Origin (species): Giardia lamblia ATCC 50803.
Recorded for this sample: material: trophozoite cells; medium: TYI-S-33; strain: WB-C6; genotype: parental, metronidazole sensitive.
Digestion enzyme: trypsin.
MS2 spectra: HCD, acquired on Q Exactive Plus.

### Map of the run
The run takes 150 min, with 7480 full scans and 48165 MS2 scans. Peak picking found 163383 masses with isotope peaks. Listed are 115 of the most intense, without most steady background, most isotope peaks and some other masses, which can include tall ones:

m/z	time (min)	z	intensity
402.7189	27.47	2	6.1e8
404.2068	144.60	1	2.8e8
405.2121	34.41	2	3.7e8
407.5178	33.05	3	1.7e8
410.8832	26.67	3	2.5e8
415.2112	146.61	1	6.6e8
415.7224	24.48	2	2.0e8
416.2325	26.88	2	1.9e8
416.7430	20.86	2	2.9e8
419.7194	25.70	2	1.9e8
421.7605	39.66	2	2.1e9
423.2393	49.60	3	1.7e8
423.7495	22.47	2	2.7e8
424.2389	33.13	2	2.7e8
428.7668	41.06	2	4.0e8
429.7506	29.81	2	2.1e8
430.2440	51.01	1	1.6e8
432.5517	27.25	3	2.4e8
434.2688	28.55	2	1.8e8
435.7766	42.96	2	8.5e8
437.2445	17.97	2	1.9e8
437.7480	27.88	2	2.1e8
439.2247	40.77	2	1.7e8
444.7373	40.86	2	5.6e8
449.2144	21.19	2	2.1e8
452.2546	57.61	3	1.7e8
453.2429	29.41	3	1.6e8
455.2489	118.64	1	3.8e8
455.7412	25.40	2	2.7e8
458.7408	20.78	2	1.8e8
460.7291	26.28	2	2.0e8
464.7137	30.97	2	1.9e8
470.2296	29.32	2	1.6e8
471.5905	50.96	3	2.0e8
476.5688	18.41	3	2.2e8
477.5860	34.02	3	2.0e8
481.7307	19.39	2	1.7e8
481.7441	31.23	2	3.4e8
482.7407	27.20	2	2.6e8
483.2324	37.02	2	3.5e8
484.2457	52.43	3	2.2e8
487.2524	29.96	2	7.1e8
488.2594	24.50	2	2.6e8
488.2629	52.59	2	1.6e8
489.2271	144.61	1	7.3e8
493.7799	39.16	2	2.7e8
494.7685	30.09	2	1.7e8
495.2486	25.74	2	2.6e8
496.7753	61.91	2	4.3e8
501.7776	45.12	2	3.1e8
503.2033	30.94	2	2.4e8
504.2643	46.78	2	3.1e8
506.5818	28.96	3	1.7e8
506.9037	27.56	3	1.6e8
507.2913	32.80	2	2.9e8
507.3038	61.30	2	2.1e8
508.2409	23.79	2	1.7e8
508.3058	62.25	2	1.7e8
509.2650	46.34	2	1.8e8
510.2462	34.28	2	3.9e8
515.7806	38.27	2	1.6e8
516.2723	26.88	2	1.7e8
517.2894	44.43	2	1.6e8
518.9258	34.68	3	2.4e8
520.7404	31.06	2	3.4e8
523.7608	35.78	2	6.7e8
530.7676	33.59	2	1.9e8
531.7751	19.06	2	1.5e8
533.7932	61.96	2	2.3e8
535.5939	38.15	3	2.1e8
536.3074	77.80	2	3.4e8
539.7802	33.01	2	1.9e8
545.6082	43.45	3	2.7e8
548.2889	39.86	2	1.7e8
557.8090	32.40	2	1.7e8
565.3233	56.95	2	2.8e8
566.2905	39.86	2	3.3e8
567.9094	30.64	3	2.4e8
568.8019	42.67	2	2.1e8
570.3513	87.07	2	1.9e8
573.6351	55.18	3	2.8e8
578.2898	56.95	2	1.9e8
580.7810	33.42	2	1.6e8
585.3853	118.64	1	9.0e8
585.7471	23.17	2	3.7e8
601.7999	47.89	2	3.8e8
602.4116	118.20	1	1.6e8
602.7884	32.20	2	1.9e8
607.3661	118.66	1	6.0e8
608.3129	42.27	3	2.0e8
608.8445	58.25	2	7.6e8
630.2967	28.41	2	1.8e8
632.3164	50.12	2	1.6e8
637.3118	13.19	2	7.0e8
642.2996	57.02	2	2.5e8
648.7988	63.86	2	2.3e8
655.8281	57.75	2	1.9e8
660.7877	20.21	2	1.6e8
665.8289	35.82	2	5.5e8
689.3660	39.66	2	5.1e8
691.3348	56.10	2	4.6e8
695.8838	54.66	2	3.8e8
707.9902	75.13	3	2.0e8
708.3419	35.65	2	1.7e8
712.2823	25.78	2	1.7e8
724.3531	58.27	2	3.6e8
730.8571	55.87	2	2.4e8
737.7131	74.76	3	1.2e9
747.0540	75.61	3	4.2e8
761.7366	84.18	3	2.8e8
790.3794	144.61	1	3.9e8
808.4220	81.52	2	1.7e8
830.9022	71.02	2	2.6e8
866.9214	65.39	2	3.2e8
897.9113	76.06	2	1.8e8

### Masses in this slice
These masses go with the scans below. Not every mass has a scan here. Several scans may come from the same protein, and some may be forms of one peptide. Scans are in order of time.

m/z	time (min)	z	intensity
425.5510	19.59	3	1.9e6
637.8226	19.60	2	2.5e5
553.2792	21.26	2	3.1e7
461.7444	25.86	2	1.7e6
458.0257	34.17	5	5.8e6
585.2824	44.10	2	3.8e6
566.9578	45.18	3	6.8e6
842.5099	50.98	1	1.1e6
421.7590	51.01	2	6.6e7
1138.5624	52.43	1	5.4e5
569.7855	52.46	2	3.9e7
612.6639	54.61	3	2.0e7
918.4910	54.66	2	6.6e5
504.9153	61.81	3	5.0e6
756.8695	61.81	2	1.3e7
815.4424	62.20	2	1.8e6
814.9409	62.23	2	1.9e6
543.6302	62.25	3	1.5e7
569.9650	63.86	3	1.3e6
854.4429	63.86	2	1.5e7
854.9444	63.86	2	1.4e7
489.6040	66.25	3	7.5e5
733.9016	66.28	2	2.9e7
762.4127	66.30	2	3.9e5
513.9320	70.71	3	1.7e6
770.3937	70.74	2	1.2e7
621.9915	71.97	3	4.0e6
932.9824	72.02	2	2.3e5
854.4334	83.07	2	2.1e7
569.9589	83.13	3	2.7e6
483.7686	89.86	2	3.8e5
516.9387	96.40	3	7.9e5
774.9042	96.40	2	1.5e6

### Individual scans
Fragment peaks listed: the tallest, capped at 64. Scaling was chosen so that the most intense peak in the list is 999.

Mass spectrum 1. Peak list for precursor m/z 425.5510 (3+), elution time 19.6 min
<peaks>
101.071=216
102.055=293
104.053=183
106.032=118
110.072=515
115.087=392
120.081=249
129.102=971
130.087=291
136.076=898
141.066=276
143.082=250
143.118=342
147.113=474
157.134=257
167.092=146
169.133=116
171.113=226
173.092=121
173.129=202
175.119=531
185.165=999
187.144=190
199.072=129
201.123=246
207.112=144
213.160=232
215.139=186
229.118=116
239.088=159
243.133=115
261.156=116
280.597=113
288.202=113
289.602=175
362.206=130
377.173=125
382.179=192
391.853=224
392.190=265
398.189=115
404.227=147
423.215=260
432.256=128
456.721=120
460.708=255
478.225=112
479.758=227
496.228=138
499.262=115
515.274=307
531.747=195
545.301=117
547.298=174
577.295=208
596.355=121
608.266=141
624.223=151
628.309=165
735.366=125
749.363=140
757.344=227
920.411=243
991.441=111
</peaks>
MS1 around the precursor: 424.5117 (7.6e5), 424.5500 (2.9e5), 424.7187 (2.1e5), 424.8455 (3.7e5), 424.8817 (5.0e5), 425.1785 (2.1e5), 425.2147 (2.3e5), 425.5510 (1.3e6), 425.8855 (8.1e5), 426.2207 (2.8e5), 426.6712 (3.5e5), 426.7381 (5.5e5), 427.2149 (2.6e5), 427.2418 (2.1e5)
Possible peptides:
1) IVAAYEEHTNK - very strong, 99%
Marked peaks:
* 102.055 = E immonium
* 110.072 = H immonium
* 129.102 = y1-H2O
* 130.087 = y1-NH3
* 136.076 = Y immonium
* 147.113 = y1
* 173.092 = y3-NH3++
* 185.165 = a2
* 213.160 = b2
* 261.156 = y2
* 362.206 = y3
* 460.708 = y7++
* 496.228 = y8++
* 499.262 = y4
* 531.747 = y9++
* 628.309 = y5
* 757.344 = y6
* 920.411 = y7
* 991.441 = y8

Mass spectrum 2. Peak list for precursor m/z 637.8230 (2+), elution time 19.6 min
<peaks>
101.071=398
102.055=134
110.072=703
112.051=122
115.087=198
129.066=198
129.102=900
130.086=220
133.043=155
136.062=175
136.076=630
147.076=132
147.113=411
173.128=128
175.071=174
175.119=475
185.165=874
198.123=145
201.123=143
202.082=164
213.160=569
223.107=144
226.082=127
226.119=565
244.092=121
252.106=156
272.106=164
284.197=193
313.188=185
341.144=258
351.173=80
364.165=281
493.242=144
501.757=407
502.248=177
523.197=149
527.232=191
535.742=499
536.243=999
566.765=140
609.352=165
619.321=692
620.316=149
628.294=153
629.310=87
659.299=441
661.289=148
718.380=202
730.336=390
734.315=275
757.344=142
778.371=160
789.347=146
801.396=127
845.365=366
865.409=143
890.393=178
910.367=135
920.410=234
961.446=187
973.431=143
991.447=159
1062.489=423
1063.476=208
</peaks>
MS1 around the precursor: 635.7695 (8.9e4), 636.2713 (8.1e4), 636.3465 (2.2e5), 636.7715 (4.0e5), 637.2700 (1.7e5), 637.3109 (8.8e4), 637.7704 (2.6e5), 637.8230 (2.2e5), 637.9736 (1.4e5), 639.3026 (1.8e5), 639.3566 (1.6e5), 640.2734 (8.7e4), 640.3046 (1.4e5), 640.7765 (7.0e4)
The same neutral mass as scan 1, in a different charge state and at about the same time. Shared peaks include that scan's b2, y1, y6, y7 and y8.
Possible peptides:
1) IVAAYEEHTNK - very strong, 99%
Marked peaks:
* 102.055 = E immonium
* 110.072 = H immonium
* 129.102 = y1-H2O
* 130.086 = y1-NH3
* 136.076 = Y immonium
* 147.113 = y1
* 185.165 = a2
* 213.160 = b2
* 284.197 = b3
* 629.310 = precursor-NH3++
* 757.344 = y6
* 920.410 = y7
* 973.431 = y8-H2O
* 991.447 = y8
* 1062.489 = y9

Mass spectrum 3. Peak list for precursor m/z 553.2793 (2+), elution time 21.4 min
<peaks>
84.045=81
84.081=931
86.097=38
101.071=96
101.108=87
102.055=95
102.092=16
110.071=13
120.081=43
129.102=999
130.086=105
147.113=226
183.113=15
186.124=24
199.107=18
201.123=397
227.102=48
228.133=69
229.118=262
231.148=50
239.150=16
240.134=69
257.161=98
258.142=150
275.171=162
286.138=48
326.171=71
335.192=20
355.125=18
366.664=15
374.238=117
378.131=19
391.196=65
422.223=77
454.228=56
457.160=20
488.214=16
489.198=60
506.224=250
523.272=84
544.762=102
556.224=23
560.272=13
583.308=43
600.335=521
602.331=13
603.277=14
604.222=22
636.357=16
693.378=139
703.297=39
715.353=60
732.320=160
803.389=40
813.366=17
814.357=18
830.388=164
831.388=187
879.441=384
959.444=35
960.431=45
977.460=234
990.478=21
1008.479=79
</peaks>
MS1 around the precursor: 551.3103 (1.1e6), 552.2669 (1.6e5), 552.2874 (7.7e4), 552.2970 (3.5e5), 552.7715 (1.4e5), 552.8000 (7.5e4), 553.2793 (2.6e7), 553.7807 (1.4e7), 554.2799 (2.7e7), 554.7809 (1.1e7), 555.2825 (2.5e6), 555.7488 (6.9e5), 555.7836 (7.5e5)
Possible peptides:
1) KFDDPEVQK - very strong, 99%
Marked peaks:
* 84.045 = E-H2O immonium
* 84.081 = K-NH3 immonium
* 101.071 = Q immonium
* 101.108 = a1
* 102.055 = E immonium
* 120.081 = F immonium
* 129.102 = y1-H2O
* 130.086 = y1-NH3
* 147.113 = y1
* 257.161 = y2-H2O
* 258.142 = y2-NH3
* 275.171 = y2
* 326.171 = int PEV
* 366.664 = b6++
* 374.238 = y3
* 378.131 = int FDD
* 391.196 = b3
* 454.228 = int PEVQ
* 488.214 = b4-H2O
* 489.198 = b4-NH3
* 506.224 = b4
* 544.762 = precursor-NH3++
* 583.308 = y5-NH3
* 600.335 = y5
* 603.277 = b5
* 732.320 = b6
* 803.389 = a7
* 814.357 = b7-NH3
* 830.388 = y7
* 831.388 = b7
* 959.444 = b8
* 960.431 = y8-NH3
* 977.460 = y8

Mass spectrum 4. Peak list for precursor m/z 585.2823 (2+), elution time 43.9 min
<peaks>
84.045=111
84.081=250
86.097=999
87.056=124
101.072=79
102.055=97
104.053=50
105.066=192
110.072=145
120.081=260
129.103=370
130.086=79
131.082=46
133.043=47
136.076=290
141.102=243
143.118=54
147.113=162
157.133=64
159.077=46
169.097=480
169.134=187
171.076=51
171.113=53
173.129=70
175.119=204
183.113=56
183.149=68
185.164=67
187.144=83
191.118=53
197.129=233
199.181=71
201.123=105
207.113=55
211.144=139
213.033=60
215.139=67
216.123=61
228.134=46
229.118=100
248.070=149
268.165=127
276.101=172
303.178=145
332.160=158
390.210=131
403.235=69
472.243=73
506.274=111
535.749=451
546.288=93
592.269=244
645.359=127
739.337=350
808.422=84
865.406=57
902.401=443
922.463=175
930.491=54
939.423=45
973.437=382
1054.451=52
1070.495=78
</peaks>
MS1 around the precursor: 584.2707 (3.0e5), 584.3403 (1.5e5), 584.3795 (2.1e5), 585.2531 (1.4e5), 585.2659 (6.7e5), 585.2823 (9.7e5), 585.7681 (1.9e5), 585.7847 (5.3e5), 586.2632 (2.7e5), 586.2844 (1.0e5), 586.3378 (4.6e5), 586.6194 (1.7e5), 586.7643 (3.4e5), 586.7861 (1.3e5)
Possible peptides:
1) VPAYFSDSQR - very strong, 99%
Marked peaks:
* 84.045 = Q-NH3 immonium
* 101.072 = Q immonium
* 120.081 = F immonium
* 136.076 = Y immonium
* 169.134 = a2
* 175.119 = y1
* 197.129 = b2
* 268.165 = b3
* 303.178 = y2
* 332.160 = int PAY
* 390.210 = y3
* 535.749 = y9++
* 592.269 = y5
* 739.337 = y6
* 902.401 = y7
* 973.437 = y8
* 1070.495 = y9

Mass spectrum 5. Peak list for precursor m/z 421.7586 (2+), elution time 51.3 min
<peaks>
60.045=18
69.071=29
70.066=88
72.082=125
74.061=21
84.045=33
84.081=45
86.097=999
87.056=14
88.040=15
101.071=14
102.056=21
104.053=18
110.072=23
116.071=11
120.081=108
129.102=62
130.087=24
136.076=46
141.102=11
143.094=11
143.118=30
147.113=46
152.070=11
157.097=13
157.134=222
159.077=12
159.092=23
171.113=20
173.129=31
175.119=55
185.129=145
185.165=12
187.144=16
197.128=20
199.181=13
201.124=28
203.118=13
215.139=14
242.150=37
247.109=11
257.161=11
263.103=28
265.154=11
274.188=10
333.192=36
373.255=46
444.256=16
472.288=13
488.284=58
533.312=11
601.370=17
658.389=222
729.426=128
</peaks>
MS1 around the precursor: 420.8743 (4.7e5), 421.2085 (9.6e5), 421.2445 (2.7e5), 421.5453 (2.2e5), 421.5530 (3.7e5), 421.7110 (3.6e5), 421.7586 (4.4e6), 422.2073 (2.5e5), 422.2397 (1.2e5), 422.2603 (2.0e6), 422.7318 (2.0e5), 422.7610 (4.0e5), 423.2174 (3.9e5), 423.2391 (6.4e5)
Possible peptides:
1) IAGLDVVR - very strong, 99%
Marked peaks:
* 72.082 = V immonium
* 86.097 = L/I immonium
* 88.040 = D immonium
* 143.118 = int GL-CO
* 157.134 = a2
* 171.113 = int GL
* 175.119 = y1
* 185.129 = b2
* 242.150 = b3
* 257.161 = y2-NH3
* 274.188 = y2
* 373.255 = y3
* 488.284 = y4
* 601.370 = y5
* 658.389 = y6
* 729.426 = y7

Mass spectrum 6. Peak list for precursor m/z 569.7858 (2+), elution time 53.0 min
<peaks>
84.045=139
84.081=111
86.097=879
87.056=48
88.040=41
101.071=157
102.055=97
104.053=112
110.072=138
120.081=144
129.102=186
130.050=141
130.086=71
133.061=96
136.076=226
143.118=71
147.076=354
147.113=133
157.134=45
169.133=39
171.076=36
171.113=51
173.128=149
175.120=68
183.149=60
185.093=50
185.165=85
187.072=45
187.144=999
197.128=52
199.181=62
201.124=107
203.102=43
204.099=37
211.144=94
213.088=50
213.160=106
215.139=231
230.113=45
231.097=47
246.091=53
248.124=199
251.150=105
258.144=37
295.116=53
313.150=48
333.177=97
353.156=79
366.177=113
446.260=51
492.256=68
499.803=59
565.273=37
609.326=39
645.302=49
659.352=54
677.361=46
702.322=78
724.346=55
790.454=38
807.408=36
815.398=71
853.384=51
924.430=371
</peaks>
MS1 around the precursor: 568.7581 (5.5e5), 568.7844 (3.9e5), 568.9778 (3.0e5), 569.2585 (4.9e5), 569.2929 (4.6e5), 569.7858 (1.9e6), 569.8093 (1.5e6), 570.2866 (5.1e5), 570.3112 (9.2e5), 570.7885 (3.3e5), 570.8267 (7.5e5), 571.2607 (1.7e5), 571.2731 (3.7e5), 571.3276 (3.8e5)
Possible peptides:
1) TIAEDYLGEK - very strong, 99%
Marked peaks:
* 84.045 = E-H2O immonium
* 84.081 = K-NH3 immonium
* 86.097 = L/I immonium
* 88.040 = D immonium
* 102.055 = E immonium
* 129.102 = y1-H2O
* 130.086 = y1-NH3
* 136.076 = Y immonium
* 143.118 = int LG-CO
* 147.113 = y1
* 171.113 = int LG
* 187.072 = int GE
* 187.144 = a2
* 197.128 = b2-H2O
* 215.139 = b2
* 258.144 = y2-H2O
* 333.177 = y3
* 446.260 = y4
* 609.326 = y5
* 724.346 = y6
* 924.430 = y8

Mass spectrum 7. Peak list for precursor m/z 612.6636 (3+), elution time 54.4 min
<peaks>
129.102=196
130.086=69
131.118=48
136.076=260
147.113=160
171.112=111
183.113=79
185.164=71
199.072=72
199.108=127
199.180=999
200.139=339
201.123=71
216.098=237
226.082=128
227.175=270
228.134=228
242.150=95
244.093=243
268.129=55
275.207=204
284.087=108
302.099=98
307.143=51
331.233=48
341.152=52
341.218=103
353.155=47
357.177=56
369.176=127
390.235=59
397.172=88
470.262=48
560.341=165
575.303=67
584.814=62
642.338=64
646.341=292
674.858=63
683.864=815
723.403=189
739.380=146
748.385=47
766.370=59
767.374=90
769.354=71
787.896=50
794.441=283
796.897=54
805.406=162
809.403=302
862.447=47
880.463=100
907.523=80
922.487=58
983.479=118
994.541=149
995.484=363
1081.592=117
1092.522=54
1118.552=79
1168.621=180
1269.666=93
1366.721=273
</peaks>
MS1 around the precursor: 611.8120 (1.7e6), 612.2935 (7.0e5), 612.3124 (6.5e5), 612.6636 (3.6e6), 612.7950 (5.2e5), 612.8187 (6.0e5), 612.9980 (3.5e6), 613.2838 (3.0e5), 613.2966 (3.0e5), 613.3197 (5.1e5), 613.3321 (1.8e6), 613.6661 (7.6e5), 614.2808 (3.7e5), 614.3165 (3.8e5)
Possible peptides:
1) IINEPTSSSIAYGLDKK - very strong, 99%
Marked peaks:
* 129.102 = y1-H2O
* 130.086 = y1-NH3
* 136.076 = Y immonium
* 147.113 = y1
* 171.112 = int GL
* 183.113 = int SI-H2O
* 199.108 = int PT
* 199.180 = a2
* 200.139 = int IN-CO
* 201.123 = int SI
* 216.098 = int NE-CO
* 226.082 = int NE-H2O
* 227.175 = b2
* 228.134 = int IN
* 244.093 = int NE
* 275.207 = y2
* 341.218 = b3
* 357.177 = int INE
* 390.235 = y3
* 470.262 = b4
* 560.341 = y5
* 584.814 = y11++
* 674.858 = y13-H2O++
* 683.864 = y13++
* 723.403 = y6
* 739.380 = y14-H2O++
* 748.385 = y14++
* 794.441 = y7
* 796.897 = y15-NH3++
* 805.406 = y15++
* 907.523 = y8
* 1081.592 = y10
* 1168.621 = y11
* 1269.666 = y12
* 1366.721 = y13

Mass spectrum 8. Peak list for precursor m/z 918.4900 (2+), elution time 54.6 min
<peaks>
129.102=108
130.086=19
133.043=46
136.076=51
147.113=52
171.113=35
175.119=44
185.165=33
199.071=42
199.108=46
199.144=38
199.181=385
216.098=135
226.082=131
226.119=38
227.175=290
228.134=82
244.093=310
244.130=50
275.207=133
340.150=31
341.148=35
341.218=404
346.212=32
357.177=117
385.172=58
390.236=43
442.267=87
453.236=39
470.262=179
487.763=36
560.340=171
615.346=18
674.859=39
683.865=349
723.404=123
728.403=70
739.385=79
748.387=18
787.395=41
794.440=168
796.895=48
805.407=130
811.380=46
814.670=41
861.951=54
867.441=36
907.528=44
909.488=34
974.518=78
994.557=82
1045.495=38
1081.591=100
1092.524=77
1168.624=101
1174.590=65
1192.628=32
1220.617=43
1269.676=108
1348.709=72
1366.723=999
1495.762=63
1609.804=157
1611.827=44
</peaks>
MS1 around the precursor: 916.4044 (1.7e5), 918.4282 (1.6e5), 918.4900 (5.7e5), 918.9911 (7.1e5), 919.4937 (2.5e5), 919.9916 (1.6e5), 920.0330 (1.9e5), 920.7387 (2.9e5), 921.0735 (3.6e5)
Same neutral mass as scan 7, at another charge and at about the same time. Recurring here: scan 7's y8, y10, y11, y12, y13, y13++, y14++ and y15++.
Possible peptides:
1) IINEPTSSSIAYGLDKK - very strong, 99%
Marked peaks:
* 129.102 = y1-H2O
* 130.086 = y1-NH3
* 136.076 = Y immonium
* 147.113 = y1
* 171.113 = int GL
* 199.108 = int PT
* 199.181 = a2
* 216.098 = int NE-CO
* 226.082 = int NE-H2O
* 227.175 = b2
* 228.134 = int IN
* 244.093 = int NE
* 244.130 = int DK
* 275.207 = y2
* 341.148 = int NEP
* 341.218 = b3
* 357.177 = int INE
* 390.236 = y3
* 442.267 = a4
* 453.236 = b4-NH3
* 470.262 = b4
* 560.340 = y5
* 674.859 = y13-H2O++
* 683.865 = y13++
* 723.404 = y6
* 739.385 = y14-H2O++
* 748.387 = y14++
* 794.440 = y7
* 796.895 = y15-NH3++
* 805.407 = y15++
* 861.951 = y16++
* 907.528 = y8
* 909.488 = precursor-H2O++
* 994.557 = y9
* 1081.591 = y10
* 1168.624 = y11
* 1269.676 = y12
* 1348.709 = y13-H2O
* 1366.723 = y13
* 1495.762 = y14
* 1609.804 = y15

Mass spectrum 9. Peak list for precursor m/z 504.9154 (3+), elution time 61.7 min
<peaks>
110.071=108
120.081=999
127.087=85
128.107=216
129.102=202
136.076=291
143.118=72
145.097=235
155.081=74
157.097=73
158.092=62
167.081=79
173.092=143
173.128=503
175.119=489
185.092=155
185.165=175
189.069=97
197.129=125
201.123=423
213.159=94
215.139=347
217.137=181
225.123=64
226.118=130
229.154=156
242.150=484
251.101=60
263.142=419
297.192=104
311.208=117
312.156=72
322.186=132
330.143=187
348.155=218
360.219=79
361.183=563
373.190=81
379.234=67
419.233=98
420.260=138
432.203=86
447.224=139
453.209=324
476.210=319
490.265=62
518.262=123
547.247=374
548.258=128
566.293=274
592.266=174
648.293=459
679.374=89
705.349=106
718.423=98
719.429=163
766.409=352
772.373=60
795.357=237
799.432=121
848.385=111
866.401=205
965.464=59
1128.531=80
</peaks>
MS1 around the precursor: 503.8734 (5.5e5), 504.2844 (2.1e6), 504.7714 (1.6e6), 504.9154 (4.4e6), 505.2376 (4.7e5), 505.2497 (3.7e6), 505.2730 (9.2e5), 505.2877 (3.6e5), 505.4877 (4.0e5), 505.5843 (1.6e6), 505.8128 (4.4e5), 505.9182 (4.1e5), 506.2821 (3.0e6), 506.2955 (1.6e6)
Possible peptides:
1) VTPSYVAFTADGER - very strong, 99%
Marked peaks:
* 120.081 = F immonium
* 136.076 = Y immonium
* 145.097 = int TA-CO
* 155.081 = int TA-H2O
* 157.097 = int PS-CO
* 158.092 = y1-NH3
* 167.081 = int PS-H2O
* 173.092 = int TA
* 173.128 = a2
* 175.119 = y1
* 185.092 = int PS
* 201.123 = b2
* 251.101 = int SY
* 330.143 = int PSY-H2O
* 348.155 = int PSY
* 361.183 = y3
* 447.224 = int PSYV
* 476.210 = y4
* 518.262 = int PSYVA
* 547.247 = y5
* 648.293 = y6
* 795.357 = y7
* 848.385 = y8-H2O
* 866.401 = y8
* 965.464 = y9
* 1128.531 = y10

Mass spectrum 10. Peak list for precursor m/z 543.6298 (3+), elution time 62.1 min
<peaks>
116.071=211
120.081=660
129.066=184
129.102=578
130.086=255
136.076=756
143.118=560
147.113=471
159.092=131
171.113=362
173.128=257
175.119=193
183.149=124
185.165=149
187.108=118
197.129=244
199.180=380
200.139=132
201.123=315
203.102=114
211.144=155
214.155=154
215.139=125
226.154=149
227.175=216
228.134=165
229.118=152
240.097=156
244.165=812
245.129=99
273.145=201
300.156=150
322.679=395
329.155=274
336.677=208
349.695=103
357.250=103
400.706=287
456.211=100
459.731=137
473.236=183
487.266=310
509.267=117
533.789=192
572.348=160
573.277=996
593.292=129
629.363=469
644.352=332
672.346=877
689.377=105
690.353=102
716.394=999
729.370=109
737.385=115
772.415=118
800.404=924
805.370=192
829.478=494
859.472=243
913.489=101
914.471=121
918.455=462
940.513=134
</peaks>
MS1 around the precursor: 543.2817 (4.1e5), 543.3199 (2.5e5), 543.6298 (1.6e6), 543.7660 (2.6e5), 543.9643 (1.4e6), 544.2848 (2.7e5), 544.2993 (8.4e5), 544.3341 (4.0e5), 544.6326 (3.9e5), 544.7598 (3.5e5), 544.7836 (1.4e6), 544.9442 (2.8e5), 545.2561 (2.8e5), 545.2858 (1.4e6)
Possible peptides:
1) DGRPFVQLSGTNLPK - very strong, 99%
Marked peaks:
* 120.081 = F immonium
* 129.102 = y1-H2O
* 130.086 = y1-NH3
* 147.113 = y1
* 173.128 = int LS-CO
* 183.149 = int LP-CO
* 200.139 = int VQ-CO
* 201.123 = int LS
* 211.144 = int LP
* 226.154 = y2-H2O
* 228.134 = int VQ
* 244.165 = y2
* 245.129 = int PF
* 329.155 = b3
* 336.677 = b6++
* 349.695 = y7-H2O++
* 357.250 = y3
* 400.706 = b7++
* 573.277 = b5
* 629.363 = y6
* 644.352 = a6
* 672.346 = b6
* 716.394 = y7
* 772.415 = a7
* 800.404 = b7
* 829.478 = y8
* 913.489 = b8
* 940.513 = y9-NH3

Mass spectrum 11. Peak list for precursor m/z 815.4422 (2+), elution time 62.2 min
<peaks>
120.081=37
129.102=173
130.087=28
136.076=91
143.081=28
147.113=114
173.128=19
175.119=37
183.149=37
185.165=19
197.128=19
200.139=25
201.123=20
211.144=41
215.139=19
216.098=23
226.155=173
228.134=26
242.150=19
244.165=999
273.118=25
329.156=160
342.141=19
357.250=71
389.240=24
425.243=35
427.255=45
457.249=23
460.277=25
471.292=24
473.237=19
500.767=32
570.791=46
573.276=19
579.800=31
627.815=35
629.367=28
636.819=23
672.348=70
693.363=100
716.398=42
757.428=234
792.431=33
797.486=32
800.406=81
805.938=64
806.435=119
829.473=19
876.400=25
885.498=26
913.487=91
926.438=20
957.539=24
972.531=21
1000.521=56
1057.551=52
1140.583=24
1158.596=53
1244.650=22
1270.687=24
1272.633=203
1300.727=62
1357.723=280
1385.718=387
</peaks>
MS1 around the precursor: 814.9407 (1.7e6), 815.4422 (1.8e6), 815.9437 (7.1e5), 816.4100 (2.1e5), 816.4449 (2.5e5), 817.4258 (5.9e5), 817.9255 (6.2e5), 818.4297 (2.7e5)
Possible peptides:
1) DGRPFVQLSGTNLPK isolated at M+1 - very strong, 99%
Marked peaks:
* 120.081 = F immonium
* 129.102 = y1-H2O
* 130.087 = y1-NH3
* 147.113 = y1
* 173.128 = int LS-CO
* 183.149 = int LP-CO
* 200.139 = int VQ-CO
* 201.123 = int LS
* 211.144 = int LP
* 216.098 = int TN
* 226.155 = y2-H2O
* 228.134 = int VQ
* 242.150 = int QL
* 244.165 = y2
* 273.118 = int GTN
* 329.156 = b3
* 357.250 = y3
* 457.249 = b8++
* 471.292 = y4
* 500.767 = b9++
* 570.791 = b11-H2O++
* 573.276 = b5
* 579.800 = b11++
* 627.815 = b12-H2O++
* 629.367 = y6
* 636.819 = b12++
* 672.348 = b6
* 693.363 = b13++
* 716.398 = y7
* 757.428 = y14++
* 800.406 = b7
* 805.938 = precursor-H2O++
* 806.435 = precursor-NH3++
* 829.473 = y8
* 885.498 = a8
* 913.487 = b8
* 957.539 = y9
* 972.531 = a9
* 1000.521 = b9
* 1057.551 = b10
* 1140.583 = b11-H2O
* 1158.596 = b11
* 1272.633 = b12
* 1300.727 = y12
* 1357.723 = a13
* 1385.718 = b13

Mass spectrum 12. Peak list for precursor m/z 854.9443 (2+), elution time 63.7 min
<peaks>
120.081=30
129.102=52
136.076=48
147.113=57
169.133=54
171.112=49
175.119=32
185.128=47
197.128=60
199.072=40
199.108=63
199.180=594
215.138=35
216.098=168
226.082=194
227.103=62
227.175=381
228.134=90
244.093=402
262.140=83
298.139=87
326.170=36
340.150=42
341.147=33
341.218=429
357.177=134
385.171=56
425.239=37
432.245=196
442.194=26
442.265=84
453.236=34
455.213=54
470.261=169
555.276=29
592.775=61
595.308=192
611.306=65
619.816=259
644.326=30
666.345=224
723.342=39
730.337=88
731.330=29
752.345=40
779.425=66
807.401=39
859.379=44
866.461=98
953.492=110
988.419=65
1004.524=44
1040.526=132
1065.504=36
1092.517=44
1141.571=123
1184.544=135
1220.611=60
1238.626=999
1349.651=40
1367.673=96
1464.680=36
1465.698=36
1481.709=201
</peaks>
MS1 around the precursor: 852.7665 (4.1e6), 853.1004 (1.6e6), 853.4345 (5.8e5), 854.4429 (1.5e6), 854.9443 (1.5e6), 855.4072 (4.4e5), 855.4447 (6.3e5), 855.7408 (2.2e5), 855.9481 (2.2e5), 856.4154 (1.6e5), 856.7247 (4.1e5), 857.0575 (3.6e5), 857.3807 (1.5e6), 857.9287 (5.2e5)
Possible peptides:
1) IINEPTSSSIAYGLDK isolated at M+1 - very strong, 99%
Marked peaks:
* 129.102 = y1-H2O
* 136.076 = Y immonium
* 147.113 = y1
* 171.112 = int GL
* 185.128 = int IA
* 199.108 = int PT
* 199.180 = a2
* 216.098 = int NE-CO
* 226.082 = int NE-H2O
* 227.103 = int EP
* 227.175 = b2
* 228.134 = int IN
* 244.093 = int NE
* 262.140 = y2
* 341.147 = int NEP
* 341.218 = b3
* 357.177 = int INE
* 432.245 = y4
* 442.194 = int NEPT
* 442.265 = a4
* 453.236 = b4-NH3
* 470.261 = b4
* 595.308 = y5
* 611.306 = y12-NH3++
* 619.816 = y12++
* 666.345 = y6
* 779.425 = y7
* 866.461 = y8
* 953.492 = y9
* 1040.526 = y10
* 1141.571 = y11
* 1220.611 = y12-H2O
* 1238.626 = y12
* 1349.651 = y13-H2O
* 1367.673 = y13
* 1464.680 = y14-NH3
* 1481.709 = y14

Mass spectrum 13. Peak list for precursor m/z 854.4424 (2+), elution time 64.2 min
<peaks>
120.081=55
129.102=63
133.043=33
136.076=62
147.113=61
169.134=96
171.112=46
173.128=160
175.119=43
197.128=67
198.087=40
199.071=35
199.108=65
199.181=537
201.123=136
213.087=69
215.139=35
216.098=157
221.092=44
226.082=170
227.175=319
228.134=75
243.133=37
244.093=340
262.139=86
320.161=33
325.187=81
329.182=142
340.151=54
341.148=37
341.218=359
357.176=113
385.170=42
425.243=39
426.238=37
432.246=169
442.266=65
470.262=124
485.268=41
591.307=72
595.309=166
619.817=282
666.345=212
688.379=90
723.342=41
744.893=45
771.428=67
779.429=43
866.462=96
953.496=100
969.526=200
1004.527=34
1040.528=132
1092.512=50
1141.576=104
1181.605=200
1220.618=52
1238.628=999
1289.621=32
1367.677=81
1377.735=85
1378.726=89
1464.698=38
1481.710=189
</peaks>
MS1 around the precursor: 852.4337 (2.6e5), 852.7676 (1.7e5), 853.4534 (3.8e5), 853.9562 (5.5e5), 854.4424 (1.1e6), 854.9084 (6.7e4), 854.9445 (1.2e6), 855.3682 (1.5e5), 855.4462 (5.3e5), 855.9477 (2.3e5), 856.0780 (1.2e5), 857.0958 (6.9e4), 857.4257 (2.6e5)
Compared with scan 8, this peptide measures about 128.10 Da lighter. Shared peaks include scan 8's b2, b3, b4 and y1. Moved by the same mass: that scan's y3 to 262.139 (y2 here), y5 to 432.246 (y4 here), y6 to 595.309 (y5 here), y7 to 666.345 (y6 here), y8 to 779.429 (y7 here).
Possible peptides:
1) IINEPTSSSIAYGLDK - very strong, 99%
Marked peaks:
* 129.102 = y1-H2O
* 136.076 = Y immonium
* 147.113 = y1
* 171.112 = int GL
* 173.128 = int SI-CO
* 199.108 = int PT
* 199.181 = a2
* 201.123 = int SI
* 216.098 = int NE-CO
* 221.092 = int YG
* 226.082 = int NE-H2O
* 227.175 = b2
* 228.134 = int IN
* 244.093 = int NE
* 262.139 = y2
* 341.148 = int NEP
* 341.218 = b3
* 357.176 = int INE
* 432.246 = y4
* 442.266 = a4
* 470.262 = b4
* 595.309 = y5
* 619.817 = y12++
* 666.345 = y6
* 779.429 = y7
* 866.462 = y8
* 953.496 = y9
* 1040.528 = y10
* 1141.576 = y11
* 1220.618 = y12-H2O
* 1238.628 = y12
* 1367.677 = y13
* 1464.698 = y14-NH3
* 1481.710 = y14

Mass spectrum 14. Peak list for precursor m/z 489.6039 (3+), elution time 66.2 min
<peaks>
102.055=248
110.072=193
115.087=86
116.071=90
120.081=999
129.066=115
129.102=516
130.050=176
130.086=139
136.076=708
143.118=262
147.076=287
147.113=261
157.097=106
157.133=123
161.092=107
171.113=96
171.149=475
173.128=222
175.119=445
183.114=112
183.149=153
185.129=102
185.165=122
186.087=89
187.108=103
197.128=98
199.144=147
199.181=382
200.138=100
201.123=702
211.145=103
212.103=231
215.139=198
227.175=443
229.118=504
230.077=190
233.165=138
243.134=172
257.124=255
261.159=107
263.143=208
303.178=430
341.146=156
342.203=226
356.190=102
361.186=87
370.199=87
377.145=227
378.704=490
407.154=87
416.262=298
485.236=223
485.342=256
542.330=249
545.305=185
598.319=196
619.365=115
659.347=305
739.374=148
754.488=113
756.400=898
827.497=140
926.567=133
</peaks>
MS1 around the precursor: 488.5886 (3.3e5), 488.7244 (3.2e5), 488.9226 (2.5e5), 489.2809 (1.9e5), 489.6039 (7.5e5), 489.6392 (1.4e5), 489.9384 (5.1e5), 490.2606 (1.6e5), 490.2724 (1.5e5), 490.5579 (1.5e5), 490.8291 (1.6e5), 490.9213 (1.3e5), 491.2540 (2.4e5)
Possible peptides:
1) AGQVEIIPNELGAR - very strong, 99%
Marked peaks:
* 102.055 = E immonium
* 129.066 = b2
* 175.119 = y1
* 257.124 = b3
* 303.178 = y3
* 341.146 = int PNE
* 342.203 = int VEI
* 356.190 = b4
* 378.704 = y7++
* 416.262 = y4
* 485.236 = b5
* 545.305 = y5
* 598.319 = b6
* 659.347 = y6
* 739.374 = y7-NH3
* 756.400 = y7

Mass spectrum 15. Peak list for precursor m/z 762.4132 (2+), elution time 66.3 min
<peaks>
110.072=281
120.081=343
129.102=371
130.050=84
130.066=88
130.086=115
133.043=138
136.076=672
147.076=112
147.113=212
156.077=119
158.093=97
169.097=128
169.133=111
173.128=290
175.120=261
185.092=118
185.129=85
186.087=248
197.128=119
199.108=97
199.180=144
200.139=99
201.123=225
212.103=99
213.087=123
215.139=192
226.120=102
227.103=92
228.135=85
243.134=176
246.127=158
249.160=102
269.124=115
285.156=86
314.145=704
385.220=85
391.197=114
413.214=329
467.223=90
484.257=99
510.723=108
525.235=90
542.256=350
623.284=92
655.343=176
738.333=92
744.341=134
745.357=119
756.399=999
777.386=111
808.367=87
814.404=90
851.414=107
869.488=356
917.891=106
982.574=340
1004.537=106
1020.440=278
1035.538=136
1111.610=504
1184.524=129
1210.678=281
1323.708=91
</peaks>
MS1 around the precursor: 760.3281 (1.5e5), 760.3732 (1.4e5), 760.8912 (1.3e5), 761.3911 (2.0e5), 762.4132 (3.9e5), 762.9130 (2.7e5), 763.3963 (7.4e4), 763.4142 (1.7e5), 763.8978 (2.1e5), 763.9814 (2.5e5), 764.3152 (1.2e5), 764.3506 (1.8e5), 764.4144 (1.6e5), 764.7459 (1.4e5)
Relative to scan 14, this peptide measures about 57.02 Da heavier. The peaks in common include that scan's y1 and y7. Shifted by that mass: that scan's b2 to 186.087, b3 to 314.145, b4 to 413.214, b5 to 542.256, b6 to 655.343.
Possible peptides:
1) (+57.02)-AGQVEIIPNELGAR - moderate, 75%
Marked peaks:
* 158.093 = a2
* 175.120 = y1
* 186.087 = b2
* 285.156 = int GQV
* 314.145 = b3
* 385.220 = a4
* 413.214 = b4
* 525.235 = b5-NH3
* 542.256 = b5
* 655.343 = b6
* 756.399 = y7
* 869.488 = y8
* 982.574 = y9
* 1111.610 = y10
* 1210.678 = y11

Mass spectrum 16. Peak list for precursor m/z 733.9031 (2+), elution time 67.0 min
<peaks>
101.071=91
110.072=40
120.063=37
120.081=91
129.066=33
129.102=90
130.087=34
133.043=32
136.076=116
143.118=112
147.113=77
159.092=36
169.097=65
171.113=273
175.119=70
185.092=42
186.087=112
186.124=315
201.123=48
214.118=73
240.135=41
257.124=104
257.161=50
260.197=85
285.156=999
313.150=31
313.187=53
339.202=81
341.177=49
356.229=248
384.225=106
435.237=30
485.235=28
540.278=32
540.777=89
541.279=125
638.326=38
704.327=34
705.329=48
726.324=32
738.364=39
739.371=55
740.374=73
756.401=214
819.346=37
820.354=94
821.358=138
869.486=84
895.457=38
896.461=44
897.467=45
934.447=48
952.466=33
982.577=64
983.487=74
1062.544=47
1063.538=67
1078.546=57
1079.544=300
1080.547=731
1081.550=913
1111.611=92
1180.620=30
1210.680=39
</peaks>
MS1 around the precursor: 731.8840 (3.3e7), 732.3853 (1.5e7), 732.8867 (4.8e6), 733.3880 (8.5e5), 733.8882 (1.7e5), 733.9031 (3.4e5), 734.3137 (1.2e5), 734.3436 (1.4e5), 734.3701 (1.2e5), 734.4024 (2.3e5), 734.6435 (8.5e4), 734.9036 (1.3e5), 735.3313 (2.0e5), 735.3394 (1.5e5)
The same neutral mass as scan 14, in a different charge state. Recurring here: scan 14's b2, b3, b5, y1 and y7.
Possible peptides:
1) AGQVEIIPNELGAR - strong, 90%
Marked peaks:
* 101.071 = a2
* 129.066 = b2
* 175.119 = y1
* 257.124 = b3
* 485.235 = b5
* 739.371 = y7-NH3
* 756.401 = y7
* 869.486 = y8
* 982.577 = y9
* 1111.611 = y10
* 1210.680 = y11

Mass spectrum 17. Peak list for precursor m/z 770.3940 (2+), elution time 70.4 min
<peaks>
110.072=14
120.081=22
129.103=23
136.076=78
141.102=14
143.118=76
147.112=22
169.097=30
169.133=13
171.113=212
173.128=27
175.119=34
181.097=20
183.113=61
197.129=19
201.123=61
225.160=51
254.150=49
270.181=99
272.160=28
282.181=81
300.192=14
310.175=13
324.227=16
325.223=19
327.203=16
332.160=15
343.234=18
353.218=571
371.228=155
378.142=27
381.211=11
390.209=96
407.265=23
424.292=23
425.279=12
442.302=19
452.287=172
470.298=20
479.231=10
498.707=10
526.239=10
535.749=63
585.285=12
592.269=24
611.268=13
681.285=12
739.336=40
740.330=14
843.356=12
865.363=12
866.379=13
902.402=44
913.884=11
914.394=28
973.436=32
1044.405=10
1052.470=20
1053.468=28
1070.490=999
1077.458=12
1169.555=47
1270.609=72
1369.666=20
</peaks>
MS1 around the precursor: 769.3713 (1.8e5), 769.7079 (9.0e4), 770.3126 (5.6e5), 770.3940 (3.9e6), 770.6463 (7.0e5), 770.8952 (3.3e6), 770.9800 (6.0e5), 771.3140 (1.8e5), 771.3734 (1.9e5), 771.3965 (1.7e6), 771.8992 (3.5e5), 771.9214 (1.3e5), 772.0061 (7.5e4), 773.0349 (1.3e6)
Compared with scan 4, this peptide measures about 370.22 Da heavier. The peaks in common include that scan's y1, y3, y5, y6, y7, y8, y9 and y9++.
Possible peptides:
1) AVVTVPAYFSDSQR - very strong, 99%
Marked peaks:
* 120.081 = F immonium
* 136.076 = Y immonium
* 141.102 = int PA-CO
* 143.118 = a2
* 169.097 = int PA
* 169.133 = int VP-CO
* 171.113 = b2
* 173.128 = int VT-CO
* 175.119 = y1
* 183.113 = int VT-H2O
* 197.129 = int VP
* 201.123 = int VT
* 270.181 = b3
* 282.181 = int VVT-H2O
* 300.192 = int VVT
* 332.160 = int PAY
* 343.234 = a4
* 353.218 = b4-H2O
* 371.228 = b4
* 390.209 = y3
* 442.302 = a5
* 452.287 = b5-H2O
* 470.298 = b5
* 479.231 = int PAYF
* 535.749 = y9++
* 585.285 = y10++
* 592.269 = y5
* 681.285 = int PAYFSD
* 739.336 = y6
* 902.402 = y7
* 973.436 = y8
* 1052.470 = y9-H2O
* 1053.468 = y9-NH3
* 1070.490 = y9
* 1169.555 = y10
* 1270.609 = y11
* 1369.666 = y12

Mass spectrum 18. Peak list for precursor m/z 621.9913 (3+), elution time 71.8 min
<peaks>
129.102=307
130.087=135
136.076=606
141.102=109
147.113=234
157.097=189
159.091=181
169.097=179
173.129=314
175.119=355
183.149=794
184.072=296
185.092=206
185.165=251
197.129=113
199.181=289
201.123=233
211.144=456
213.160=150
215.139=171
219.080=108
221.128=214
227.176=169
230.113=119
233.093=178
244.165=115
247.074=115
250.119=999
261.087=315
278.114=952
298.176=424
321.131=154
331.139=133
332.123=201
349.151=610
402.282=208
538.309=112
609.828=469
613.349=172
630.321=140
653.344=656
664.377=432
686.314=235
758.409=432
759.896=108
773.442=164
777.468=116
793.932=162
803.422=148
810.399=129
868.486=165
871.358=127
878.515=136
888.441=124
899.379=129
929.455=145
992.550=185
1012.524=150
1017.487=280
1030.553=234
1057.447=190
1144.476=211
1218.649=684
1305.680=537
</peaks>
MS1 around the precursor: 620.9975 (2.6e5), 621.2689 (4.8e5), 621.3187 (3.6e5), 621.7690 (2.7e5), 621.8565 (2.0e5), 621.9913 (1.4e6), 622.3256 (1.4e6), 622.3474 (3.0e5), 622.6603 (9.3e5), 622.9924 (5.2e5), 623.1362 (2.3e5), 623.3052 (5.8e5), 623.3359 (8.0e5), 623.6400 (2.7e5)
Possible peptides:
1) NYAPISPENTIFDVKR - very strong, 99%
Marked peaks:
* 136.076 = Y immonium
* 141.102 = int AP-CO
* 157.097 = int SP-CO
* 169.097 = int AP
* 173.129 = int IS-CO
* 175.119 = y1
* 183.149 = int PI-CO
* 185.092 = int SP
* 197.129 = int TI-H2O
* 201.123 = int IS
* 211.144 = int PI
* 215.139 = int TI
* 250.119 = a2
* 261.087 = b2-NH3
* 278.114 = b2
* 298.176 = int PIS
* 331.139 = b3-H2O
* 332.123 = b3-NH3
* 349.151 = b3
* 402.282 = y3
* 609.828 = y10++
* 653.344 = y11++
* 664.377 = y5
* 758.409 = y13++
* 777.468 = y6
* 793.932 = y14++
* 878.515 = y7
* 992.550 = y8
* 1218.649 = y10
* 1305.680 = y11

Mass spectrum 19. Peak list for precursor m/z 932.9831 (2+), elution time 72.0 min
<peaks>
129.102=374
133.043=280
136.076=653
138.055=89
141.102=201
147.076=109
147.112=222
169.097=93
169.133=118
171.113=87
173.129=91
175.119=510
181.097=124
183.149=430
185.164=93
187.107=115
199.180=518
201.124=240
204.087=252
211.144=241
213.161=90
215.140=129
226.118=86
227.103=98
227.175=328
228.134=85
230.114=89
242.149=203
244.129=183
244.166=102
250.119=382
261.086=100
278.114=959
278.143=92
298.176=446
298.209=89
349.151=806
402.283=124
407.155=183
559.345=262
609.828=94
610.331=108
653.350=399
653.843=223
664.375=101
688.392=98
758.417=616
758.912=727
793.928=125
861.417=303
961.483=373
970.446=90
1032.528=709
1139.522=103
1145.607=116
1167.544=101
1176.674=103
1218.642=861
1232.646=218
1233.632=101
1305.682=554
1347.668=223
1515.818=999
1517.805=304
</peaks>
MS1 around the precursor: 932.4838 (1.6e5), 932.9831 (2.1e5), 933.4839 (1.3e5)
Possible peptides:
1) NYAPISPENTIFDVKR isolated at M+1 - very strong, 99%
Marked peaks:
* 136.076 = Y immonium
* 141.102 = int AP-CO
* 169.097 = int AP
* 173.129 = int IS-CO
* 175.119 = y1
* 183.149 = int PI-CO
* 201.124 = int IS
* 211.144 = int PI
* 215.140 = int TI
* 227.103 = int PE
* 250.119 = a2
* 261.086 = b2-NH3
* 278.114 = b2
* 298.176 = int PIS
* 349.151 = b3
* 402.283 = y3
* 609.828 = y10++
* 610.331 = y10++ isotope
* 653.350 = y11++
* 664.375 = y5
* 758.417 = y13++
* 758.912 = y13++ isotope
* 793.928 = y14++
* 1218.642 = y10
* 1305.682 = y11
* 1347.668 = b12
* 1515.818 = y13

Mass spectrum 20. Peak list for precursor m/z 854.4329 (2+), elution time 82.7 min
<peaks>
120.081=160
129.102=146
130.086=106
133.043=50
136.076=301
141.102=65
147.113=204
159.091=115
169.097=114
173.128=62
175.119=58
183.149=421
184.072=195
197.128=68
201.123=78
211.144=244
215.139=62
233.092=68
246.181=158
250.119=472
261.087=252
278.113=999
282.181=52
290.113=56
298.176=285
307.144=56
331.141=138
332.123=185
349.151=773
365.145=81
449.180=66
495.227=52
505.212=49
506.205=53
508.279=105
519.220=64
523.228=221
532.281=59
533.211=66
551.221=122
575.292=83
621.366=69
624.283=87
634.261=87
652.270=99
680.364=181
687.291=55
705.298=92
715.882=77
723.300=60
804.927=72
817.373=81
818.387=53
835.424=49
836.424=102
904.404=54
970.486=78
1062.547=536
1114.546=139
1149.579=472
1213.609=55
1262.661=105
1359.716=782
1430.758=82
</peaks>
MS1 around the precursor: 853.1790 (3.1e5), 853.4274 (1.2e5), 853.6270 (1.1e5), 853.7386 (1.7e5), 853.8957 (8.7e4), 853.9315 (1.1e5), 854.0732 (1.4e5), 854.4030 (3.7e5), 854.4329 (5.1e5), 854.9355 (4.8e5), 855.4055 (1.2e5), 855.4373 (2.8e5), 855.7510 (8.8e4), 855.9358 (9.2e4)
Against scan 18, this peptide measures about 156.10 Da lighter. Shared peaks include that scan's b2 and b3. Shifted by that mass: that scan's y3 to 246.181 (y2 here), y5 to 508.279 (y4 here), y6 to 621.366 (y5 here), y10 to 1062.547 (y9 here), y11 to 1149.579 (y10 here).
Possible peptides:
1) NYAPISPENTIFDVK - very strong, 99%
Marked peaks:
* 120.081 = F immonium
* 129.102 = y1-H2O
* 130.086 = y1-NH3
* 136.076 = Y immonium
* 141.102 = int AP-CO
* 147.113 = y1
* 169.097 = int AP
* 173.128 = int IS-CO
* 183.149 = int PI-CO
* 197.128 = int TI-H2O
* 201.123 = int IS
* 211.144 = int PI
* 215.139 = int TI
* 246.181 = y2
* 250.119 = a2
* 261.087 = b2-NH3
* 278.113 = b2
* 282.181 = int API
* 298.176 = int PIS
* 331.141 = b3-H2O
* 332.123 = b3-NH3
* 349.151 = b3
* 508.279 = y4
* 575.292 = y10++
* 621.366 = y5
* 680.364 = y12++
* 715.882 = y13++
* 1062.547 = y9
* 1149.579 = y10
* 1262.661 = y11
* 1359.716 = y12
* 1430.758 = y13

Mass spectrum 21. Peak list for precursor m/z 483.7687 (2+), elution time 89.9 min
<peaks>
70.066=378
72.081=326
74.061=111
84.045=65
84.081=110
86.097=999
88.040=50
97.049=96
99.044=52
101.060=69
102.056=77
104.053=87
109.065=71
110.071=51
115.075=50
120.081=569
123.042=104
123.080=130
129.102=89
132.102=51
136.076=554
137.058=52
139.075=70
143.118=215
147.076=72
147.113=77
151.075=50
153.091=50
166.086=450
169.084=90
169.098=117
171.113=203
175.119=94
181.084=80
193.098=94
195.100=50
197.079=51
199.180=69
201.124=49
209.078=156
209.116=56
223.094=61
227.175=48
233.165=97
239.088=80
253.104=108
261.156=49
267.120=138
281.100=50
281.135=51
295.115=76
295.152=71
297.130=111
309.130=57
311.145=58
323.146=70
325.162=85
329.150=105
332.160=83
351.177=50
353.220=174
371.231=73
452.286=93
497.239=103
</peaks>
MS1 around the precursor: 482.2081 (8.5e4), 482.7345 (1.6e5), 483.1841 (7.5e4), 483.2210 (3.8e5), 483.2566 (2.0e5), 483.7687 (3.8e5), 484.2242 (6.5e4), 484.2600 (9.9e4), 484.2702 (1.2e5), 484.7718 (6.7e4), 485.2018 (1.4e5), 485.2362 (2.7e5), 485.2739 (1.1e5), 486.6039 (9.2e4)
Compared with scan 17, the neutral mass is about 573.25 Da lighter. Shared peaks include scan 17's b2 and b4. Shifted by that mass: that scan's y6 to 166.086 (y1 here), y7 to 329.150 (y2 here), y9 to 497.239 (y4 here).
Possible peptides:
1) AVVTVPAYF - very strong, 99%
Marked peaks:
* 70.066 = P immonium
* 72.081 = V immonium
* 74.061 = T immonium
* 120.081 = F immonium
* 136.076 = Y immonium
* 143.118 = a2
* 166.086 = y1
* 171.113 = b2
* 329.150 = y2
* 332.160 = int PAY
* 353.220 = b4-H2O
* 371.231 = b4
* 452.286 = b5-H2O
* 497.239 = y4

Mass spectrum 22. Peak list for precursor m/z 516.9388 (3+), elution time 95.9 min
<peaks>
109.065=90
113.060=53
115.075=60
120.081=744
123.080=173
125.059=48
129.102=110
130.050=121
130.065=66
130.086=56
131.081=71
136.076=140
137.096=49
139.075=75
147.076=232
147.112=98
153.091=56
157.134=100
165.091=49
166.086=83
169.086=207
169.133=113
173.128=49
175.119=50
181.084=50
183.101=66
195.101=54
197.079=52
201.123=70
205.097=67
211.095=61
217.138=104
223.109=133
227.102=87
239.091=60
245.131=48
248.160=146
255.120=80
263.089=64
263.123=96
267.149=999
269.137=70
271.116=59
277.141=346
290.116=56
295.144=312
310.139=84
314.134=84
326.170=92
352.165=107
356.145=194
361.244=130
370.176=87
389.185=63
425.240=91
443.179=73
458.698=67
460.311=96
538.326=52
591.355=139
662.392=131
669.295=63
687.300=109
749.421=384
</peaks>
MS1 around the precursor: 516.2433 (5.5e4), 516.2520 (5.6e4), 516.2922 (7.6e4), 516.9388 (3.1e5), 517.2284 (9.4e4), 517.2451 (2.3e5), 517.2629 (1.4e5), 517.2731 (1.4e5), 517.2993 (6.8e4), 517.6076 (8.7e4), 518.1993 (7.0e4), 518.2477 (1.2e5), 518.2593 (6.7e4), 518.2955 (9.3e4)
Possible peptides:
1) IMSPEEISAMVLTK - very strong, 99%
Marked peaks:
* 129.102 = y1-H2O
* 130.086 = y1-NH3
* 147.112 = y1
* 217.138 = a2
* 245.131 = b2
* 248.160 = y2
* 361.244 = y3
* 460.311 = y4
* 591.355 = y5
* 662.392 = y6
* 669.295 = b6-H2O
* 687.300 = b6
* 749.421 = y7

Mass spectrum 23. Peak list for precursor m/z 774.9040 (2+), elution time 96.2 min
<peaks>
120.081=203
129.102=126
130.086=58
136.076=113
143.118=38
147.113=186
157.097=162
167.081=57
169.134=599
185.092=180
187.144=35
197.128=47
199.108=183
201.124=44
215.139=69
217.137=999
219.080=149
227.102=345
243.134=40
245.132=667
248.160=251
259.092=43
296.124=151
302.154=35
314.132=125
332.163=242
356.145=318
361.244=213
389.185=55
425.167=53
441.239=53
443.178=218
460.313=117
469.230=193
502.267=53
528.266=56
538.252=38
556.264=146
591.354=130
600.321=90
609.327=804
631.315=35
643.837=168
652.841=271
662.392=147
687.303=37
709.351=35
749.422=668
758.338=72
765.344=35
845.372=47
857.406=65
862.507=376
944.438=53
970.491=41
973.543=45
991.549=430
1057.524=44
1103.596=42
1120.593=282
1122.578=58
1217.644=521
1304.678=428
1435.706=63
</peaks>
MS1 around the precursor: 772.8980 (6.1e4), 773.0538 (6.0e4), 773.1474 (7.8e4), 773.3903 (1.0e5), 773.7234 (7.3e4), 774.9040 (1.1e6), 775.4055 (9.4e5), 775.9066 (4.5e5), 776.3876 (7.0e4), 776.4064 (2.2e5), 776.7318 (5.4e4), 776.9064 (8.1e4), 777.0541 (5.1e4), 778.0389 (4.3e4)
The same neutral mass as scan 22, in a different charge state and at about the same time. Recurring here: that scan's b6, y1, y2, y3, y4, y5, y6 and y7.
Possible peptides:
1) IMSPEEISAMVLTK - very strong, 99%
Marked peaks:
* 129.102 = y1-H2O
* 130.086 = y1-NH3
* 147.113 = y1
* 157.097 = int SP-CO
* 167.081 = int SP-H2O
* 185.092 = int SP
* 187.144 = int LT-CO
* 197.128 = int LT-H2O
* 199.108 = int PE-CO
* 201.124 = int IS
* 215.139 = int LT
* 217.137 = a2
* 219.080 = int MS
* 227.102 = int PE
* 243.134 = int EI
* 245.132 = b2
* 248.160 = y2
* 259.092 = int EE
* 296.124 = int SPE-H2O
* 302.154 = int AMV
* 314.132 = int SPE
* 332.163 = b3
* 356.145 = int PEE
* 361.244 = y3
* 389.185 = int SAMV
* 443.178 = int SPEE
* 460.313 = y4
* 469.230 = int PEEI
* 556.264 = int PEEIS
* 591.354 = y5
* 600.321 = y11-H2O++
* 609.327 = y11++
* 643.837 = y12-H2O++
* 652.841 = y12++
* 662.392 = y6
* 687.303 = b6
* 709.351 = y13-H2O++
* 749.422 = y7
* 862.507 = y8
* 973.543 = y9-H2O
* 991.549 = y9
* 1120.593 = y10
* 1217.644 = y11
* 1304.678 = y12
* 1435.706 = y13

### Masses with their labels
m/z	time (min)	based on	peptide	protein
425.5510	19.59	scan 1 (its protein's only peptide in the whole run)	IVAAYEEHTNK	Giardin subunit alpha-8 (Q4VPP9) (rests on one peptide)
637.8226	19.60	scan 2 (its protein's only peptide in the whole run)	IVAAYEEHTNK	Giardin subunit alpha-8 (Q4VPP9) (rests on one peptide)
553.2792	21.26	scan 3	KFDDPEVQK	Bip (A0A644F4P9)
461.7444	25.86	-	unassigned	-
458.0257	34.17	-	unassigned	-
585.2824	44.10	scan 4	VPAYFSDSQR	Bip (A0A644F4P9)
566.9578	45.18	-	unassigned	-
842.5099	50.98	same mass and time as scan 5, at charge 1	IAGLDVVR	Bip (A0A644F4P9)
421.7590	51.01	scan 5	IAGLDVVR	Bip (A0A644F4P9)
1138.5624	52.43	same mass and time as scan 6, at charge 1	TIAEDYLGEK	Bip (A0A644F4P9)
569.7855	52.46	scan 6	TIAEDYLGEK	Bip (A0A644F4P9)
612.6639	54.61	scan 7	IINEPTSSSIAYGLDKK	Bip (A0A644F4P9)
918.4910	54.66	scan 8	IINEPTSSSIAYGLDKK	Bip (A0A644F4P9)
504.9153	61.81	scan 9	VTPSYVAFTADGER	Bip (A0A644F4P9)
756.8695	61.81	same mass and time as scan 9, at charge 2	VTPSYVAFTADGER	Bip (A0A644F4P9)
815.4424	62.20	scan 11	DGRPFVQLSGTNLPK isolated at M+1	Bip (A0A644F4P9)
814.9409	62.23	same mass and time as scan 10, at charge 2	DGRPFVQLSGTNLPK	Bip (A0A644F4P9)
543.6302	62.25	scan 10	DGRPFVQLSGTNLPK	Bip (A0A644F4P9)
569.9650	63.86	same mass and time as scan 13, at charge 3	IINEPTSSSIAYGLDK	Bip (A0A644F4P9)
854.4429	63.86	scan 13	IINEPTSSSIAYGLDK	Bip (A0A644F4P9)
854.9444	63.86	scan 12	IINEPTSSSIAYGLDK isolated at M+1	Bip (A0A644F4P9)
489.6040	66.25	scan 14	AGQVEIIPNELGAR	Bip (A0A644F4P9)
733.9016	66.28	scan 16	AGQVEIIPNELGAR	Bip (A0A644F4P9)
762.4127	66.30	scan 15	(+57.02)-AGQVEIIPNELGAR (uncertain)	Bip (A0A644F4P9), if the peptide is right
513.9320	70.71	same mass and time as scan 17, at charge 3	AVVTVPAYFSDSQR	Bip (A0A644F4P9)
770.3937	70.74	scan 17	AVVTVPAYFSDSQR	Bip (A0A644F4P9)
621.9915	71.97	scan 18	NYAPISPENTIFDVKR	Bip (A0A644F4P9)
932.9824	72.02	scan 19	NYAPISPENTIFDVKR isolated at M+1	Bip (A0A644F4P9)
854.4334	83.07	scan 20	NYAPISPENTIFDVK	Bip (A0A644F4P9)
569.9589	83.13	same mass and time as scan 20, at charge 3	NYAPISPENTIFDVK	Bip (A0A644F4P9)
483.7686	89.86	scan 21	AVVTVPAYF	Bip (A0A644F4P9)
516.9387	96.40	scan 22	IMSPEEISAMVLTK	Bip (A0A644F4P9)
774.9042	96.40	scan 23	IMSPEEISAMVLTK	Bip (A0A644F4P9)

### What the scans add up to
- Scans 3, 4, 5, 6, 7, 8, 9, 10, 11, 12, 13, 14, 16, 17, 18, 19, 20, 21, 22 and 23: 14 peptides of Bip (GL50803_0017121, A0A644F4P9). These scans cover residues 32-59, 67-82, 87-95, 108-122, 128-141, 144-153, 157-170 and 179-203 of its 662 residues. Scan 15 may belong here too.